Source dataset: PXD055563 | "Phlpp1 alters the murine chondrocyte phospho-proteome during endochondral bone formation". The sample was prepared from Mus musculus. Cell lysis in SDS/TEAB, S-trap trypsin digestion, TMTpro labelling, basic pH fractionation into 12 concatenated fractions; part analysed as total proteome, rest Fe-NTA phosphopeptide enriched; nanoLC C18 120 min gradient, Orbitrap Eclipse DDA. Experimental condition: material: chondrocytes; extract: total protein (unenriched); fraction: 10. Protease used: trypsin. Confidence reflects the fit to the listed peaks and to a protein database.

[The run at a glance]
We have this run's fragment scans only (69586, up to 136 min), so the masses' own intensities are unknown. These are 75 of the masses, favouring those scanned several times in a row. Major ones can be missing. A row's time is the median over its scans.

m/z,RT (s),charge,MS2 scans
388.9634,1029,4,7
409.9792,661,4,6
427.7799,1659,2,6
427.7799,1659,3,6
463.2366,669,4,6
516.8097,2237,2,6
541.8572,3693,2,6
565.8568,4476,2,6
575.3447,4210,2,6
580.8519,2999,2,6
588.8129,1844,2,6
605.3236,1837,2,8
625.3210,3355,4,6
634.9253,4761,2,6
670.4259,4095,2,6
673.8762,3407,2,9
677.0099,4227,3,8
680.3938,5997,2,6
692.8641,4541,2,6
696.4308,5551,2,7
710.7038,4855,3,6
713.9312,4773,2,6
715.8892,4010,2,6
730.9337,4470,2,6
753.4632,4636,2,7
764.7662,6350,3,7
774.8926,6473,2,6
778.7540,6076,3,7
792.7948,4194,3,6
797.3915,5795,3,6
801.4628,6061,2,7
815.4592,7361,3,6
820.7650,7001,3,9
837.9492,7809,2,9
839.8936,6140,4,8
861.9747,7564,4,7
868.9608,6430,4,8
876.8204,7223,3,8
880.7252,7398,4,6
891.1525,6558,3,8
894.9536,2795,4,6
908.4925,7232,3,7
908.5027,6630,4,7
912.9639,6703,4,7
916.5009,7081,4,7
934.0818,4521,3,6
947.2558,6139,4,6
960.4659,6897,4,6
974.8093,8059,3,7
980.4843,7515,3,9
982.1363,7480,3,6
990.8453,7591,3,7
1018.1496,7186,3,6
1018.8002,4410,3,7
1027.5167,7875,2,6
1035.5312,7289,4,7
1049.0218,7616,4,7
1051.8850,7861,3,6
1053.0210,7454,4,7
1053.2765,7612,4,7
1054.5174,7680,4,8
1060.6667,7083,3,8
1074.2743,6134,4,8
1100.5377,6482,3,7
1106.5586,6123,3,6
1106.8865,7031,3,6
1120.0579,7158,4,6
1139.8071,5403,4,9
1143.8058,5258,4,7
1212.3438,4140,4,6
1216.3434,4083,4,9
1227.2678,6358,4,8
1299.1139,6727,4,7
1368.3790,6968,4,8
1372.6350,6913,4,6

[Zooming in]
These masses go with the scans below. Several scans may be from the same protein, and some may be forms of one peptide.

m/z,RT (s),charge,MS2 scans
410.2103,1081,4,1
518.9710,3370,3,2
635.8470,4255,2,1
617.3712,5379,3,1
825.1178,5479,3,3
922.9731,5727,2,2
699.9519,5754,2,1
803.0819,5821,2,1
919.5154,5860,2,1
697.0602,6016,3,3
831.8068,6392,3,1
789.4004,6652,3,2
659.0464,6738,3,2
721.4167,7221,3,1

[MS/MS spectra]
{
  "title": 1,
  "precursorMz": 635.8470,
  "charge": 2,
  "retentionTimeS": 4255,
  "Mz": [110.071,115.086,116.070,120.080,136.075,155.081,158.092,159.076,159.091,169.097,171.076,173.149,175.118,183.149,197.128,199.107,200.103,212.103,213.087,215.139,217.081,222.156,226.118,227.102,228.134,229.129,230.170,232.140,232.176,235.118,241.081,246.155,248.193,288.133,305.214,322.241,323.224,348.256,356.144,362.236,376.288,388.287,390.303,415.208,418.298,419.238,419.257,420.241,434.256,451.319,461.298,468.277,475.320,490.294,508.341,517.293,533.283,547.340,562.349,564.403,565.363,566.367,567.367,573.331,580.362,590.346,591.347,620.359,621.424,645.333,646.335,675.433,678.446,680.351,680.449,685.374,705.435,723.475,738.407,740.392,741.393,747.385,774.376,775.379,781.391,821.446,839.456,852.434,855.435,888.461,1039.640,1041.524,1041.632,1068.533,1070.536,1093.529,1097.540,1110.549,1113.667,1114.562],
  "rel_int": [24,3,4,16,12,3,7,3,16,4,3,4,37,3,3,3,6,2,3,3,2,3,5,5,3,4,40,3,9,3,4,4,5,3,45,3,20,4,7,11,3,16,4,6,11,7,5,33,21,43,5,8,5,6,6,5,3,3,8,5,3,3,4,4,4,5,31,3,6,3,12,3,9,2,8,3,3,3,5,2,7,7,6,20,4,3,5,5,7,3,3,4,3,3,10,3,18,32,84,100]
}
Potential peptides:
1. [TMTpro]-NATFTWAR 0.99
Peaks accounted for: cleaved tag (305.214), y1 (175.118), b3 (591.347), immonium W (159.091), immonium F (120.080), y1-NH3 (158.092), y3-NH3 (415.208), b2 (490.294), b4 (738.407), y7 (852.434), b1 (419.257), b5 (839.456), y2-NH3 (229.129), y2 (246.155), y6 (781.391), b3-H2O (573.331), b5-H2O (821.446), y4 (533.283), y5 (680.351)

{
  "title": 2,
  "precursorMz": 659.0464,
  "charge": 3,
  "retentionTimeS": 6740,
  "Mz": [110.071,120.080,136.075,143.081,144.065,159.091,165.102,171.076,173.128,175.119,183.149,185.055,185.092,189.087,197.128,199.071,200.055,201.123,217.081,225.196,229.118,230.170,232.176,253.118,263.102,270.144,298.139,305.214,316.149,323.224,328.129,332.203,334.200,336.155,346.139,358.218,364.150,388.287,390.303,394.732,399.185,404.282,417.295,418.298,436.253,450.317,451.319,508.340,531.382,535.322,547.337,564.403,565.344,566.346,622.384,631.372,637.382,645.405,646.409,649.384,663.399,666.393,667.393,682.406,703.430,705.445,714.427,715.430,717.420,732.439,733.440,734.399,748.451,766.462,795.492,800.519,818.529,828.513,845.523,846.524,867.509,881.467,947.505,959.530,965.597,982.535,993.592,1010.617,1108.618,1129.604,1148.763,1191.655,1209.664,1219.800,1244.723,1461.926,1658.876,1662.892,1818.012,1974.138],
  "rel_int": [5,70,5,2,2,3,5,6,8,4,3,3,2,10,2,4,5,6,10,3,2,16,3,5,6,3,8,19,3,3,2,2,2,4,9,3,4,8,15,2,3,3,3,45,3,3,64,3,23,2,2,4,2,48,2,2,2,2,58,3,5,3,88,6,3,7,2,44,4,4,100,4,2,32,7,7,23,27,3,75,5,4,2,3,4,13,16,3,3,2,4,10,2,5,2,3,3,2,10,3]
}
Potential peptides:
1. [TMTpro]-IIDSLFN[Deamidated]TVTDK[TMTpro] 0.99
Peaks accounted for: b4 (733.440), y3 (667.393), b5 (846.524), immonium F (120.080), y1 (451.319), b3 (646.409), y2 (566.346), b1 (418.298), b4-H2O (715.430), y4 (766.462), b5-H2O (828.513), a5 (818.529), b2 (531.382), cleaved tag (305.214), b6 (993.592), a1 (390.303), y6 (982.535), int. N[Deamidated]T-CO (189.087), int. N[Deamidated]T (217.081), b8-H2O (1191.655), int. FN[Deamidated]T-H2O (346.139), int. SL-CO (173.128), int. IDS-H2O (298.139), a4 (705.445), int. SL (201.123), int. FN[Deamidated] (263.102), y5 (867.509), a6 (965.597), int. N[Deamidated]T-H2O (199.071), int. FN[Deamidated]T (364.150), int. IDS (316.149), b7 (1108.618), y3-H2O (649.384), y4-H2O (748.451), y7 (1129.604), y3^2 (334.200), b8 (1209.664), int. ID (229.118)

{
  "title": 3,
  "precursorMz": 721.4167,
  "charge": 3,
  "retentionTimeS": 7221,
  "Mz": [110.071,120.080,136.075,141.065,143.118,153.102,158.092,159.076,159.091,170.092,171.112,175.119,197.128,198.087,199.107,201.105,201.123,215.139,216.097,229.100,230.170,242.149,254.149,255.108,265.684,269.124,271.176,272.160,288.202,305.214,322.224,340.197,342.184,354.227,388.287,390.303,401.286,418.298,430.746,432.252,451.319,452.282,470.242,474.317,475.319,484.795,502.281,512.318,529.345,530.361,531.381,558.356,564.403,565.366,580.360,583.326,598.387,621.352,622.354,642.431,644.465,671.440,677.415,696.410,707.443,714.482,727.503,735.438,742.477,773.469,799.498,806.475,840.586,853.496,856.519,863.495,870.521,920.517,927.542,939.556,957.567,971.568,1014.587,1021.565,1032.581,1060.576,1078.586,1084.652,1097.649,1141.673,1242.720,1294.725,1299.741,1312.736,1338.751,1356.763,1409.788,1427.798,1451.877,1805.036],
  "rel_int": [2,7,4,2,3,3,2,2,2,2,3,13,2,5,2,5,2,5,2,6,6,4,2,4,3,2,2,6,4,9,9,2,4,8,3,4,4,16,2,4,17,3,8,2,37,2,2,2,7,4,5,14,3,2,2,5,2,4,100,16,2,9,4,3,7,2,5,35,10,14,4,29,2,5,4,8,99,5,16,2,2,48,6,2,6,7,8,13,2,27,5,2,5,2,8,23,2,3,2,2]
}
Potential peptides:
1. [TMTpro]-LGM[Oxidation]IAGGTGITPMLQLIR 0.99
Peaks accounted for: b3 (622.354), y7 (870.521), y8 (971.568), b2 (475.319), b4 (735.438), b5 (806.475), y10 (1141.673), y13 (1356.763), y5 (642.431), b1 (418.298), y6 (773.469), b3-CH4SO (558.356), y9 (1084.652), y1 (175.119), b5-CH4SO (742.477), b4-CH4SO (671.440), cleaved tag (305.214), b9 (1078.586), int. PMLQ (470.242), y13-H2O (1338.751), b6 (863.495), y4 (529.345), a4 (707.443), b9-H2O (1060.576), int. PM (229.100), b9-CH4SO (1014.587), int. TGI (272.160), int. PMLQL (583.326), int. GGT-H2O (198.087), y7-NH3 (853.496), y12 (1299.741), b7 (920.517), y11 (1242.720), int. IT (215.139), int. PM-CO (201.105), y3 (401.286), b6-CH4SO (799.498), a1 (390.303), int. LQ (242.149), int. PML (342.184), y2 (288.202), b7-CH4SO (856.519), int. GI-CO (143.118), y14 (1427.798), int. PMLQLI (696.410), int. GI (171.112), int. GGT (216.097), b8-CH4SO (957.567), y1-NH3 (158.092), int. TGI-H2O (254.149), int. GT (159.076), y14-H2O (1409.788), b8 (1021.565), int. TP (199.107), int. GT-H2O (141.065), int. IT-H2O (197.128), y2-NH3 (271.176), y4-NH3 (512.318)

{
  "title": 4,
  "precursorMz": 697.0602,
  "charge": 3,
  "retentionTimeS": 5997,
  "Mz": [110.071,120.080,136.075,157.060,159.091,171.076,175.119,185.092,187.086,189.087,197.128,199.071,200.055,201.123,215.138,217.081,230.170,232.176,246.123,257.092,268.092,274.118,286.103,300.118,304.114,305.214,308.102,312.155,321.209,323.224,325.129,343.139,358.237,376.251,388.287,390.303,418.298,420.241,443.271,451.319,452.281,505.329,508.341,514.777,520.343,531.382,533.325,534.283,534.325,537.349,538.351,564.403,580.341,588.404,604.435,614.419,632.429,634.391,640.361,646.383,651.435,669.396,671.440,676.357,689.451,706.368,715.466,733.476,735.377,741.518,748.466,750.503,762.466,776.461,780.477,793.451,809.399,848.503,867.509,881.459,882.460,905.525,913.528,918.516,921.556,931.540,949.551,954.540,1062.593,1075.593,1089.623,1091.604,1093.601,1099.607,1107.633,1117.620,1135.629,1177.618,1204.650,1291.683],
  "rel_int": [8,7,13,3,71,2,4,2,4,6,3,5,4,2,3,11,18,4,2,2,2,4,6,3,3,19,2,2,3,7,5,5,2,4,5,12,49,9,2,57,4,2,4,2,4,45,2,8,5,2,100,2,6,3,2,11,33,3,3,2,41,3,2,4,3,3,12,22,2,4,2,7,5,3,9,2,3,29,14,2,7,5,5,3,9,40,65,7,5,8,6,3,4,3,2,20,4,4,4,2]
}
Potential peptides:
1. [TMTpro]-ILTTN[Deamidated]TWSSELSK[TMTpro] 0.99
Peaks accounted for: y2 (538.351), immonium W (159.091), b6 (949.551), y1 (451.319), b1 (418.298), b2 (531.382), y3 (651.435), b6-H2O (931.540), b3 (632.429), b5 (848.503), b4 (733.476), b7-H2O (1117.620), cleaved tag (305.214), y5 (867.509), b4-H2O (715.466), a1 (390.303), b3-H2O (614.419), int. TN[Deamidated] (217.081), y4 (780.477), a6 (921.556), y6 (954.540), int. TN[Deamidated]-CO (189.087), int. SSE-H2O (286.103), y4-H2O (762.466), int. TN[Deamidated]-H2O (199.071), b8-H2O (1204.650), y2-H2O (520.343), int. WS (274.118), b7 (1135.629), int. LT (215.138), int. SSE (304.114), int. LT-H2O (197.128), int. LS (201.123), a7 (1107.633), a3 (604.435), b9-H2O (1291.683), int. WS-CO (246.123)

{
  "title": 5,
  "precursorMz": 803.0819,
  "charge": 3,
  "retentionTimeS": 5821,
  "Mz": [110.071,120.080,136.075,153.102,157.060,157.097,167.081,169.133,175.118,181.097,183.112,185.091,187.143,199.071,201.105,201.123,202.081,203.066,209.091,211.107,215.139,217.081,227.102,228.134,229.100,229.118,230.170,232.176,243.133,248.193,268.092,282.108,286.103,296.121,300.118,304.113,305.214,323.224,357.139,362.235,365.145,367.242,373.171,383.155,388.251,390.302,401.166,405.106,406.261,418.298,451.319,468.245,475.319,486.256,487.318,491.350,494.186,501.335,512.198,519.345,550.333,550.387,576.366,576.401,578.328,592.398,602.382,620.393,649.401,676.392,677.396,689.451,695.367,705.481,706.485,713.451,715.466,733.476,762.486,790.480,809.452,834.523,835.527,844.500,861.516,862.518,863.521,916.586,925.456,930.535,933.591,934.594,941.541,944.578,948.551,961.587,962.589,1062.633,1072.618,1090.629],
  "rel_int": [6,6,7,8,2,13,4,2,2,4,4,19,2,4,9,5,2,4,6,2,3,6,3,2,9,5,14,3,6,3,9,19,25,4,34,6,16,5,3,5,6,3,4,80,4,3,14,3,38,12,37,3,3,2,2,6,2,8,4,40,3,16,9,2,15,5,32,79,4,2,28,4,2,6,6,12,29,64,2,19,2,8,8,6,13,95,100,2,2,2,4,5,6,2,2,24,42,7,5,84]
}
Potential peptides:
1. [TMTpro]-LC[Carbamidomethyl]VLASNC[Carbamidomethyl]DEPMYVK[TMTpro] 0.90
Peaks accounted for: y1 (451.319), b3 (677.396), b4 (790.480), y2 (550.387), cleaved tag (305.214), b2 (578.328), b5 (861.516), y3 (713.451), b1 (418.298), immonium Y (136.075), y5 (941.541), a3 (649.401), a1 (390.302), a2 (550.333), b6 (948.551), a4 (762.486), b6-H2O (930.535)

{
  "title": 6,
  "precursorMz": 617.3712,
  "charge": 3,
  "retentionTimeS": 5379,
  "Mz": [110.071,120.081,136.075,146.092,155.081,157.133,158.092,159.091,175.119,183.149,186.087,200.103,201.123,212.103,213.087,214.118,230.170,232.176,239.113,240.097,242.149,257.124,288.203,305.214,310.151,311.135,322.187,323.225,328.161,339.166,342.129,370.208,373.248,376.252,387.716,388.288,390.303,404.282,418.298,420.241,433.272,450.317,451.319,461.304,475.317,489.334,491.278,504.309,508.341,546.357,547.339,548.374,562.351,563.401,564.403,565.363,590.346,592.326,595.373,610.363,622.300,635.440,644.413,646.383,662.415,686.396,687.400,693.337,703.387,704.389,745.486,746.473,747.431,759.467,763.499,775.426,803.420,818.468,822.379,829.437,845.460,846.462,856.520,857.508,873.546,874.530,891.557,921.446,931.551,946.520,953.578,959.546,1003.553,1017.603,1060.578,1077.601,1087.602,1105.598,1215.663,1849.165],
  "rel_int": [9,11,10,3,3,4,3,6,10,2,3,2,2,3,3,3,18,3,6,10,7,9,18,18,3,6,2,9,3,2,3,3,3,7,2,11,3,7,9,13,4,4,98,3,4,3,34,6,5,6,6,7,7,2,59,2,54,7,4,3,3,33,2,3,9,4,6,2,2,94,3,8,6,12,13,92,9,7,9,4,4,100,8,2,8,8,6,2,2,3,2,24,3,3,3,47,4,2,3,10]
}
Potential peptides:
1. [TMTpro]-DAVNAAIQQAIK[TMTpro] 0.99
Peaks accounted for: b6 (846.462), y1 (451.319), b4 (704.389), b5 (775.426), y2 (564.403), b3 (590.346), b2 (491.278), y3 (635.440), b7 (959.546), cleaved tag (305.214), y4 (763.499), b1 (420.241), int. QQ (257.124), y4-NH3 (746.473), y5-NH3 (874.530), a3 (562.351), a6 (818.468), int. IQ (242.149), y5 (891.557), a5 (747.431), b6-NH3 (829.437), b8 (1087.602), int. QQA (328.161), int. NA-CO (158.092), y4-H2O (745.486), int. IQQ (370.208), b9 (1215.663), int. NA (186.087), int. VN (214.118), a7 (931.551), int. QA (200.103)
Another precursor seems to contribute: [TMTpro]-DSDAEVYSIIK[TMTpro], charge 3, m/z 616.68; its peaks: b3 (622.300), b4 (693.337), b5 (822.379), b6 (921.446)

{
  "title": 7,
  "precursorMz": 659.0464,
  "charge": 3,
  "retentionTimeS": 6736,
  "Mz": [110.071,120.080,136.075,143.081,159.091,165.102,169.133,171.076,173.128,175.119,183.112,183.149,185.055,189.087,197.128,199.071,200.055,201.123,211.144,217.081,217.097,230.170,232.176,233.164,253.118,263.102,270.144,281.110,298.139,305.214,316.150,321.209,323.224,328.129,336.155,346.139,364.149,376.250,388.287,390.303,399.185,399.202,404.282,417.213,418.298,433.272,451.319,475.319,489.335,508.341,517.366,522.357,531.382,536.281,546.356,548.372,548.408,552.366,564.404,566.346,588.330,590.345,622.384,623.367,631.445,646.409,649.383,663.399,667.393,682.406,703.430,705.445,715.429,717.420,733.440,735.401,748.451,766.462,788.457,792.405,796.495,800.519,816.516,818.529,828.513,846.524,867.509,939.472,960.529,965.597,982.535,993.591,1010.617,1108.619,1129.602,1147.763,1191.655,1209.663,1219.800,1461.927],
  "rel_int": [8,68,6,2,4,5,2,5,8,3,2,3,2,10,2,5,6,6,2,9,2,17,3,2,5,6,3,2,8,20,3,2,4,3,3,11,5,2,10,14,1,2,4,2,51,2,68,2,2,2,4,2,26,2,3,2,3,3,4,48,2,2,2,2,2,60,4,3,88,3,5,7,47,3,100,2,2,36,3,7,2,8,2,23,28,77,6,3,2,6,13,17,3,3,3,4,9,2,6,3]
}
Same precursor as scan 2 and at about the same time. Recurring here: that scan's b8, y1, y2, y3, y4, y5, y6 and y7.
Potential peptides:
1. [TMTpro]-IIDSLFN[Deamidated]TVTDK[TMTpro] 0.99
Peaks accounted for: b4 (733.440), y3 (667.393), b5 (846.524), immonium F (120.080), y1 (451.319), b3 (646.409), b1 (418.298), y2 (566.346), b4-H2O (715.429), y4 (766.462), b5-H2O (828.513), b2 (531.382), a5 (818.529), cleaved tag (305.214), b6 (993.591), a1 (390.303), y6 (982.535), int. FN[Deamidated]T-H2O (346.139), int. N[Deamidated]T-CO (189.087), int. N[Deamidated]T (217.081), b8-H2O (1191.655), int. IDS-H2O (298.139), int. SL-CO (173.128), a4 (705.445), a6 (965.597), int. SL (201.123), int. FN[Deamidated] (263.102), y5 (867.509), int. N[Deamidated]T-H2O (199.071), int. FN[Deamidated]T (364.149), y3-H2O (649.383), int. IDS (316.150), y7 (1129.602), b7 (1108.619), b8 (1209.663), int. SL-H2O (183.112), y4-H2O (748.451)

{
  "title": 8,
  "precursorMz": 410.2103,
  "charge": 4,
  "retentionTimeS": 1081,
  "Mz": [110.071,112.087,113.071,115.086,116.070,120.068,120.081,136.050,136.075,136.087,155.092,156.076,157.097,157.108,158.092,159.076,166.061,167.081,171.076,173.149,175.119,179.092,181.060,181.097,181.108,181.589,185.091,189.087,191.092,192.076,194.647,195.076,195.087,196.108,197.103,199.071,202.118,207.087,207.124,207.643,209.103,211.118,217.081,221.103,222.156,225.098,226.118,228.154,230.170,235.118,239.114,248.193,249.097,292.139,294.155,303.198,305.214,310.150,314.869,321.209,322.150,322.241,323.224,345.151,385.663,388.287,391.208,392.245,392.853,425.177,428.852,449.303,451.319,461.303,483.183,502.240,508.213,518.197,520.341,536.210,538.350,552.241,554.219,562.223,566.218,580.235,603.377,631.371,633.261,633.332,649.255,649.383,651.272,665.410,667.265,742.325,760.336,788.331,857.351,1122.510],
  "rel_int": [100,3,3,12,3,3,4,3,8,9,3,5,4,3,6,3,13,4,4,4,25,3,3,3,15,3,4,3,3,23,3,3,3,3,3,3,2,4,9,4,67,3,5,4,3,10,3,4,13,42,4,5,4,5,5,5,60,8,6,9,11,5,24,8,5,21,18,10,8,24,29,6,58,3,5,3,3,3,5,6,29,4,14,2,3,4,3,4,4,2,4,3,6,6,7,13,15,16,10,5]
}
Potential peptides:
1. AHTDEPHSPQSK[TMTpro] 0.99
Peaks accounted for: immonium H (110.071), b2 (209.103), cleaved tag (305.214), y1 (451.319), y2 (538.350), b4 (425.177), b7 (788.331), a2 (181.108), a7 (760.336), b5 (554.219), int. PHS (322.150), b8-H2O (857.351), b3 (310.150), b5-H2O (536.210), b6 (651.272), b7-H2O^2 (385.663), y2-H2O (520.341), b3-H2O (292.139), int. HTDE (483.183), b6-H2O (633.261), y3-NH3 (649.383), b2-H2O (191.092)

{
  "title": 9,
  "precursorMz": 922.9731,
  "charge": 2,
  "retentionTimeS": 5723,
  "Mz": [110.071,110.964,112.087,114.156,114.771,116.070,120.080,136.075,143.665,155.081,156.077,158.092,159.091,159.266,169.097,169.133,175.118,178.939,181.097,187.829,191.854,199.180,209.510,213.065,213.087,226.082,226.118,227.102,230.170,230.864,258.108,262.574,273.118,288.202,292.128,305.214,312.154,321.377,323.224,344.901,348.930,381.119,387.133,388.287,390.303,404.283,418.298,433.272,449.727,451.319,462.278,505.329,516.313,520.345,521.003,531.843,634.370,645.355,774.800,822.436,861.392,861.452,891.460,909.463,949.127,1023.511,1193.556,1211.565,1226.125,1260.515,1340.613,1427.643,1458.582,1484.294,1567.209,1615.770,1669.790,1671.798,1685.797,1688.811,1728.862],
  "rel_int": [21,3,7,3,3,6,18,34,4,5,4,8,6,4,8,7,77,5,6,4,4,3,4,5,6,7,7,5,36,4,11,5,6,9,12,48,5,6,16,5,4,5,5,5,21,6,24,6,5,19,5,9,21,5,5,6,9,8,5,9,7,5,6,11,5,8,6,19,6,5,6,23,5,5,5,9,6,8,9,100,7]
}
Potential peptides:
1. [TMTpro]-ISEMGSYQELLDR 0.99
Peaks accounted for: y1 (175.118), cleaved tag (305.214), immonium Y (136.075), b1 (418.298), y12 (1427.643), a1 (390.303), y4 (516.313), y10 (1211.565), b6 (909.463), b2 (505.329), b3 (634.370), b5 (822.436), y8 (1023.511), y1-NH3 (158.092), y5 (645.355), immonium R-NH3 (112.087), y10-H2O (1193.556), y11 (1340.613), b6-H2O (891.460), y2-NH3 (273.118)

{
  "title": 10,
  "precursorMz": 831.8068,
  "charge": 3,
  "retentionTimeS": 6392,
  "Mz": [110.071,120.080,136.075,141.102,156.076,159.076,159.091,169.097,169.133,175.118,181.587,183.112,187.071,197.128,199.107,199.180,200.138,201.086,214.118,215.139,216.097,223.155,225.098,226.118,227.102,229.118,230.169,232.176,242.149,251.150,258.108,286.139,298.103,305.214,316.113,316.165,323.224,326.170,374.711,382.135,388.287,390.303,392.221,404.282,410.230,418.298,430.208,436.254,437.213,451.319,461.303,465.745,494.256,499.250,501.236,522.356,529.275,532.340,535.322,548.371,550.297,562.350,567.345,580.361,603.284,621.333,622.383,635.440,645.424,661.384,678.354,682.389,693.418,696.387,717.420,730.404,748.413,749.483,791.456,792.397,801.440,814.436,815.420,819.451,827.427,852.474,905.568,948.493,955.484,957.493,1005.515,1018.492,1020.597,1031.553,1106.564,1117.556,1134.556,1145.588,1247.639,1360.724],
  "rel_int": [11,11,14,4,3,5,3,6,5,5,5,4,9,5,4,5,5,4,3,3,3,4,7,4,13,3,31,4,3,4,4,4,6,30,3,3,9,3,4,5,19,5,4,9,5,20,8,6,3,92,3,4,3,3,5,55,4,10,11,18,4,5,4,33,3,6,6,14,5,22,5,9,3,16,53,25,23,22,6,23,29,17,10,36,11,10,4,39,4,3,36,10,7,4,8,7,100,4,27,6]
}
Potential peptides:
1. [TMTpro]-INESAEGEIIIDGVNIAK[TMTpro] 0.99
Peaks accounted for: b8 (1134.556), y1 (451.319), y2 (522.356), b6 (948.493), b5 (819.451), b7 (1005.515), cleaved tag (305.214), b5-H2O (801.440), b9 (1247.639), b4-H2O (730.404), b4 (748.413), b3 (661.384), y4 (749.483), b1 (418.298), y3 (635.440), b2 (532.340), int. EG (187.071), a8 (1106.564), y7 (1020.597), b10 (1360.724), a5 (791.456), int. EGE-H2O (298.103), a1 (390.303), int. SA (159.076), int. IDG (286.139), int. AEG (258.108), y6 (905.568), y8^2 (567.345), int. AE (201.086), int. EGE (316.113), int. ID (229.118), int. VN (214.118)

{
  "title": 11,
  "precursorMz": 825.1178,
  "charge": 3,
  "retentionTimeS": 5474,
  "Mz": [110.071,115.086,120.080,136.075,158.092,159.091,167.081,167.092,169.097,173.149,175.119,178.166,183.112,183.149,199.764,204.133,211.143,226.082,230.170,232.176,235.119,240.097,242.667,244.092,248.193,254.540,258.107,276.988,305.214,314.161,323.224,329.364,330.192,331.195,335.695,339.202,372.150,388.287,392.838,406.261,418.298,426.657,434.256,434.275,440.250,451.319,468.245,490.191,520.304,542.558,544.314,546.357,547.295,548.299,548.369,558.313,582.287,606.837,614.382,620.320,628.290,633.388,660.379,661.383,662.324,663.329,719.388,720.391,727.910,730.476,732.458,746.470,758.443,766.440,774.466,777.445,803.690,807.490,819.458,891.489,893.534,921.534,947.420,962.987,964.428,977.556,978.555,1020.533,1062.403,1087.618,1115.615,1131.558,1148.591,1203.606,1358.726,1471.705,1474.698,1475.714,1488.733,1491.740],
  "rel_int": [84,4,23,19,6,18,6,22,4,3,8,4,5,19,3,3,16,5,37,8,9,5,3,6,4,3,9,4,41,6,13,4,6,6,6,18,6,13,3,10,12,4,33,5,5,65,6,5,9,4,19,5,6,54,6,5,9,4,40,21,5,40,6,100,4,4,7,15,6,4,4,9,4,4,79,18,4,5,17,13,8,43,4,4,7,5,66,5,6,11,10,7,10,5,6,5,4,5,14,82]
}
Potential peptides:
1. [TMTpro]-ENILFGHPLQENYYK[TMTpro] 0.99
Peaks accounted for: b3 (661.383), immonium H (110.071), b4 (774.466), b6 (978.555), y1 (451.319), b2 (548.299), b5 (921.534), cleaved tag (305.214), y2 (614.382), a3 (633.388), b1 (434.256), immonium F (120.080), int. PL-CO (183.149), immonium Y (136.075), y3 (777.445), int. PLQ (339.202), int. PL (211.143), y4 (891.489), a7 (1087.618), a1 (406.261), y6 (1148.591), b7 (1115.615), int. PLQEN (582.287), a4 (746.470), a2 (520.304), int. QE (258.107), int. HP (235.119), a5 (893.534), y6-NH3 (1131.558), int. PLQE (468.245), y8 (1358.726), int. EN (244.092), int. QEN (372.150), int. QE-H2O (240.097), b7^2 (558.313), y5 (1020.533), int. EN-H2O (226.082), b8^2 (606.837)

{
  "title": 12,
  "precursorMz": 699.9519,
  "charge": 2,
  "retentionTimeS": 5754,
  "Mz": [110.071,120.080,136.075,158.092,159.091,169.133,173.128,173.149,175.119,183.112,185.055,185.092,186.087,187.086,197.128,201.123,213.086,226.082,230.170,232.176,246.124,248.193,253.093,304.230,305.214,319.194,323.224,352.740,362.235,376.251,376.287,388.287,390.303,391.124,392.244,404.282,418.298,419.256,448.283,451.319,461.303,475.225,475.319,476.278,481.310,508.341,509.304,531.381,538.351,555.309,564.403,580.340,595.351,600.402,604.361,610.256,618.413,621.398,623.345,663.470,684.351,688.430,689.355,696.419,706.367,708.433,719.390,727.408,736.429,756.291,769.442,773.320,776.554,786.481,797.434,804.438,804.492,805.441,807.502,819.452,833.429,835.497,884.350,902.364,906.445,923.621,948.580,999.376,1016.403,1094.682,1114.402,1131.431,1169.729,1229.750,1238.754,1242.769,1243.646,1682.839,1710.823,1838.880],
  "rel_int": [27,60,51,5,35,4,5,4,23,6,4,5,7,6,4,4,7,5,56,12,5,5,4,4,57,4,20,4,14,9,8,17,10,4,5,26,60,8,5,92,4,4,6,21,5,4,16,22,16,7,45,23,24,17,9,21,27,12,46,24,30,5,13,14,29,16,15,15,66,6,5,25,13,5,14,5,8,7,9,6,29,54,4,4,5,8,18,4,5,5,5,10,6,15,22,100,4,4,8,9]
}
Potential peptides:
1. [TMTpro]-GNFLVLK[TMTpro] 0.99
Peaks accounted for: y1 (451.319), b4 (736.429), immonium F (120.080), cleaved tag (305.214), b5 (835.497), b3 (623.345), y2 (564.403), a3 (595.351), y3 (663.470), b2 (476.278), b6 (948.580), a4 (708.433), b1 (362.235), y4 (776.554), a5 (807.502), y5 (923.621), a2 (448.283)

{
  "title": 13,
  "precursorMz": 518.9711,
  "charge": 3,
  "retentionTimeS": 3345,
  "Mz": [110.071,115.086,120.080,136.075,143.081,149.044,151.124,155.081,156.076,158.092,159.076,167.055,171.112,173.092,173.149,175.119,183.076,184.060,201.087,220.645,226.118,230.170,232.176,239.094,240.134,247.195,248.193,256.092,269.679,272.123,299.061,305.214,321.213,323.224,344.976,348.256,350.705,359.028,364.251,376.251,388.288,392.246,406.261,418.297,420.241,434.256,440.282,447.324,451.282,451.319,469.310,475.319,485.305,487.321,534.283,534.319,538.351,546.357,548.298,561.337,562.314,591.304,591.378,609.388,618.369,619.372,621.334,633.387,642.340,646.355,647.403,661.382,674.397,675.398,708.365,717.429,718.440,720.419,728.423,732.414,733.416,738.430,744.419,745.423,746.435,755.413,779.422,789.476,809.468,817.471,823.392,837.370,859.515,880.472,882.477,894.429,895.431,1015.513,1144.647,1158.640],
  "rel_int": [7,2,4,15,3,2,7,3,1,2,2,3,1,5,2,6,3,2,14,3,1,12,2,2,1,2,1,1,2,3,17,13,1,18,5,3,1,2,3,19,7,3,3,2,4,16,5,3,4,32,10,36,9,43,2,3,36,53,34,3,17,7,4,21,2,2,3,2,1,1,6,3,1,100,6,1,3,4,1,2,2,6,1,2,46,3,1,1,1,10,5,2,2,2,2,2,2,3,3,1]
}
Potential peptides:
1. [TMTpro]-AVAEAAEASK[TMTpro] 0.99
Peaks accounted for: b4 (675.398), b3 (546.357), b5 (746.435), y2 (538.351), b2 (475.319), y1 (451.319), y3 (609.388), b1 (376.251), int. AE (201.087), cleaved tag (305.214), b6 (817.471), y4 (738.430), a4 (647.403), int. AE-CO (173.092), y4-H2O (720.419), y3-H2O (591.378), int. AA (143.081), a2 (447.324), a5 (718.440), int. AEA (272.123), a1 (348.256), int. AE-H2O (183.076), int. AS (159.076), int. AA-CO (115.086), y2^2 (269.679), y5 (809.468), b5-H2O (728.423), int. VA (171.112), a6 (789.476)

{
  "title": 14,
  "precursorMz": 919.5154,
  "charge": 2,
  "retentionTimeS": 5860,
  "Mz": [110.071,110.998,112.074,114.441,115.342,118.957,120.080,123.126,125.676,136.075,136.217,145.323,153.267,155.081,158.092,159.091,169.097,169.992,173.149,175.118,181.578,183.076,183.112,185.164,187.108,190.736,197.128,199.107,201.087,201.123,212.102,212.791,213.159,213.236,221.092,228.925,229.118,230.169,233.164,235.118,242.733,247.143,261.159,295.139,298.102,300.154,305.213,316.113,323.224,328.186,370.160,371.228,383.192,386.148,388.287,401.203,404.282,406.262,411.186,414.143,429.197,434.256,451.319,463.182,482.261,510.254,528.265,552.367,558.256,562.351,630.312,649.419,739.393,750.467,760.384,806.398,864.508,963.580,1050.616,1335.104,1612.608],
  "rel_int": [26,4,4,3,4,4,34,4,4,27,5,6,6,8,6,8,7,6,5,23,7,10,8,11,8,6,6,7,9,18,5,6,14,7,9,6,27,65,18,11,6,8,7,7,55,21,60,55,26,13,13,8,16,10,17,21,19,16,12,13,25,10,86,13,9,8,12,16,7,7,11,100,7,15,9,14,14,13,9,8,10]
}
Potential peptides:
1. EADLVFISVNTPTK[TMTpro] 0.99
Peaks accounted for: y3 (649.419), y1 (451.319), cleaved tag (305.213), b3-H2O (298.102), b3 (316.113), immonium F (120.080), b4 (429.197), int. ADL (300.154), a4 (401.203), y2 (552.367), y4 (750.467), y5 (864.508), y6 (963.580), int. DLV (328.186), b5 (528.265), b4-H2O (411.186), b2-H2O (183.076), b2 (201.087), y7 (1050.616), b5-H2O (510.254)

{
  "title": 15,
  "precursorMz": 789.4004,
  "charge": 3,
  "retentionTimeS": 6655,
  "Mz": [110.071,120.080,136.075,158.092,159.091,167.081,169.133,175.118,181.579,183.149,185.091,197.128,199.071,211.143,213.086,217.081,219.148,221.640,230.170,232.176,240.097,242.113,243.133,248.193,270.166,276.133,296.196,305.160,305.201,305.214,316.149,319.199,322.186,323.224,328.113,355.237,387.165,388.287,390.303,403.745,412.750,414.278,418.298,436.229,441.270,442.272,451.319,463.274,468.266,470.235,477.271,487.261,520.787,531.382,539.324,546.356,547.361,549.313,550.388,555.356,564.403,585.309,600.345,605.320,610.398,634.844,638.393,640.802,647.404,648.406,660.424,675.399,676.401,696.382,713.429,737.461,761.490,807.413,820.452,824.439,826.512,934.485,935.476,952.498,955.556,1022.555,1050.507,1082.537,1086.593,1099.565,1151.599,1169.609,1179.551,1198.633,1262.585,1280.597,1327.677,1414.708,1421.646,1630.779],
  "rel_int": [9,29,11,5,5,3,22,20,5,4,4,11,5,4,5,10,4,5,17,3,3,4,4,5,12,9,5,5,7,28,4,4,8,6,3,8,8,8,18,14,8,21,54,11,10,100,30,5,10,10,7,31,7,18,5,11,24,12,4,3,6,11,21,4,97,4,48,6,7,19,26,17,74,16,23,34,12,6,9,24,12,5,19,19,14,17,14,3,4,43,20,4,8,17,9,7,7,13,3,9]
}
Potential peptides:
1. [TMTpro]-ILEC[Carbamidomethyl]DDETMELILPSGAR 0.99
Peaks accounted for: b1 (418.298), y5 (487.261), cleaved tag (305.214), b3 (660.424), y7 (713.429), y6 (600.345), y1 (175.118), b5 (935.476), b2 (531.382), a1 (390.303), b6 (1050.507), y9 (955.556), y8 (826.512), y5-NH3 (470.235), b4 (820.452), b8-H2O (1262.585), b7 (1179.551), b8 (1280.597), y1-NH3 (158.092), y10 (1086.593), int. PSG (242.113)

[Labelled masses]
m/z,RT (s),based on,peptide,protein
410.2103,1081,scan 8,AHTDEPHSPQSK[TMTpro],Elac2
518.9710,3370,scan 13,[TMTpro]-AVAEAAEASK[TMTpro],Znf622
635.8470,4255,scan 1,[TMTpro]-NATFTWAR,Abcc1
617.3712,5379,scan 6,[TMTpro]-DAVNAAIQQAIK[TMTpro],Znf622
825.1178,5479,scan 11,[TMTpro]-ENILFGHPLQENYYK[TMTpro],Abcc1
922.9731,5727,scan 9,[TMTpro]-ISEMGSYQELLDR,Abcc1
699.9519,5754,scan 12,[TMTpro]-GNFLVLK[TMTpro],Elac2
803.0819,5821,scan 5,[TMTpro]-LC[Carbamidomethyl]VLASNC[Carbamidomethyl]DEPMYVK[TMTpro],Rps12
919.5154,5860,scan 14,EADLVFISVNTPTK[TMTpro],Ugdh
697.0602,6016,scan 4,[TMTpro]-ILTTN[Deamidated]TWSSELSK[TMTpro],Ugdh
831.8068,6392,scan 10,[TMTpro]-INESAEGEIIIDGVNIAK[TMTpro],Abcc1
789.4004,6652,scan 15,[TMTpro]-ILEC[Carbamidomethyl]DDETMELILPSGAR,Znf622
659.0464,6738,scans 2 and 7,[TMTpro]-IIDSLFN[Deamidated]TVTDK[TMTpro],Ugdh
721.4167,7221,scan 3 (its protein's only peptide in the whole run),[TMTpro]-LGM[Oxidation]IAGGTGITPMLQLIR,Cyb5r1 (or a close relative) (rests on one peptide)

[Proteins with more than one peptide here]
- Scans 1, 9, 10 and 11: 4 peptides of Multidrug resistance-associated protein 1 (Abcc1, O35379). These scans cover residues 648-655, 724-738, 846-858 and 1340-1357 of its 1528 residues.
- Scans 2, 4, 7 and 14: 3 peptides of UDP-glucose 6-dehydrogenase (Ugdh, O70475). These scans cover residues 81-94, 208-220 and 318-329 of its 493 residues.
- Scans 6, 13 and 15: 3 peptides of Cytoplasmic 60S subunit biogenesis factor ZNF622 (Znf622, Q91VY9). These scans cover residues 56-65, 128-139 and 372-389 of its 476 residues.
- Scans 8 and 12: 2 peptides of Zinc phosphodiesterase ELAC protein 2 (Elac2, Q80Y81). These scans cover residues 248-254 and 808-819 of its 831 residues.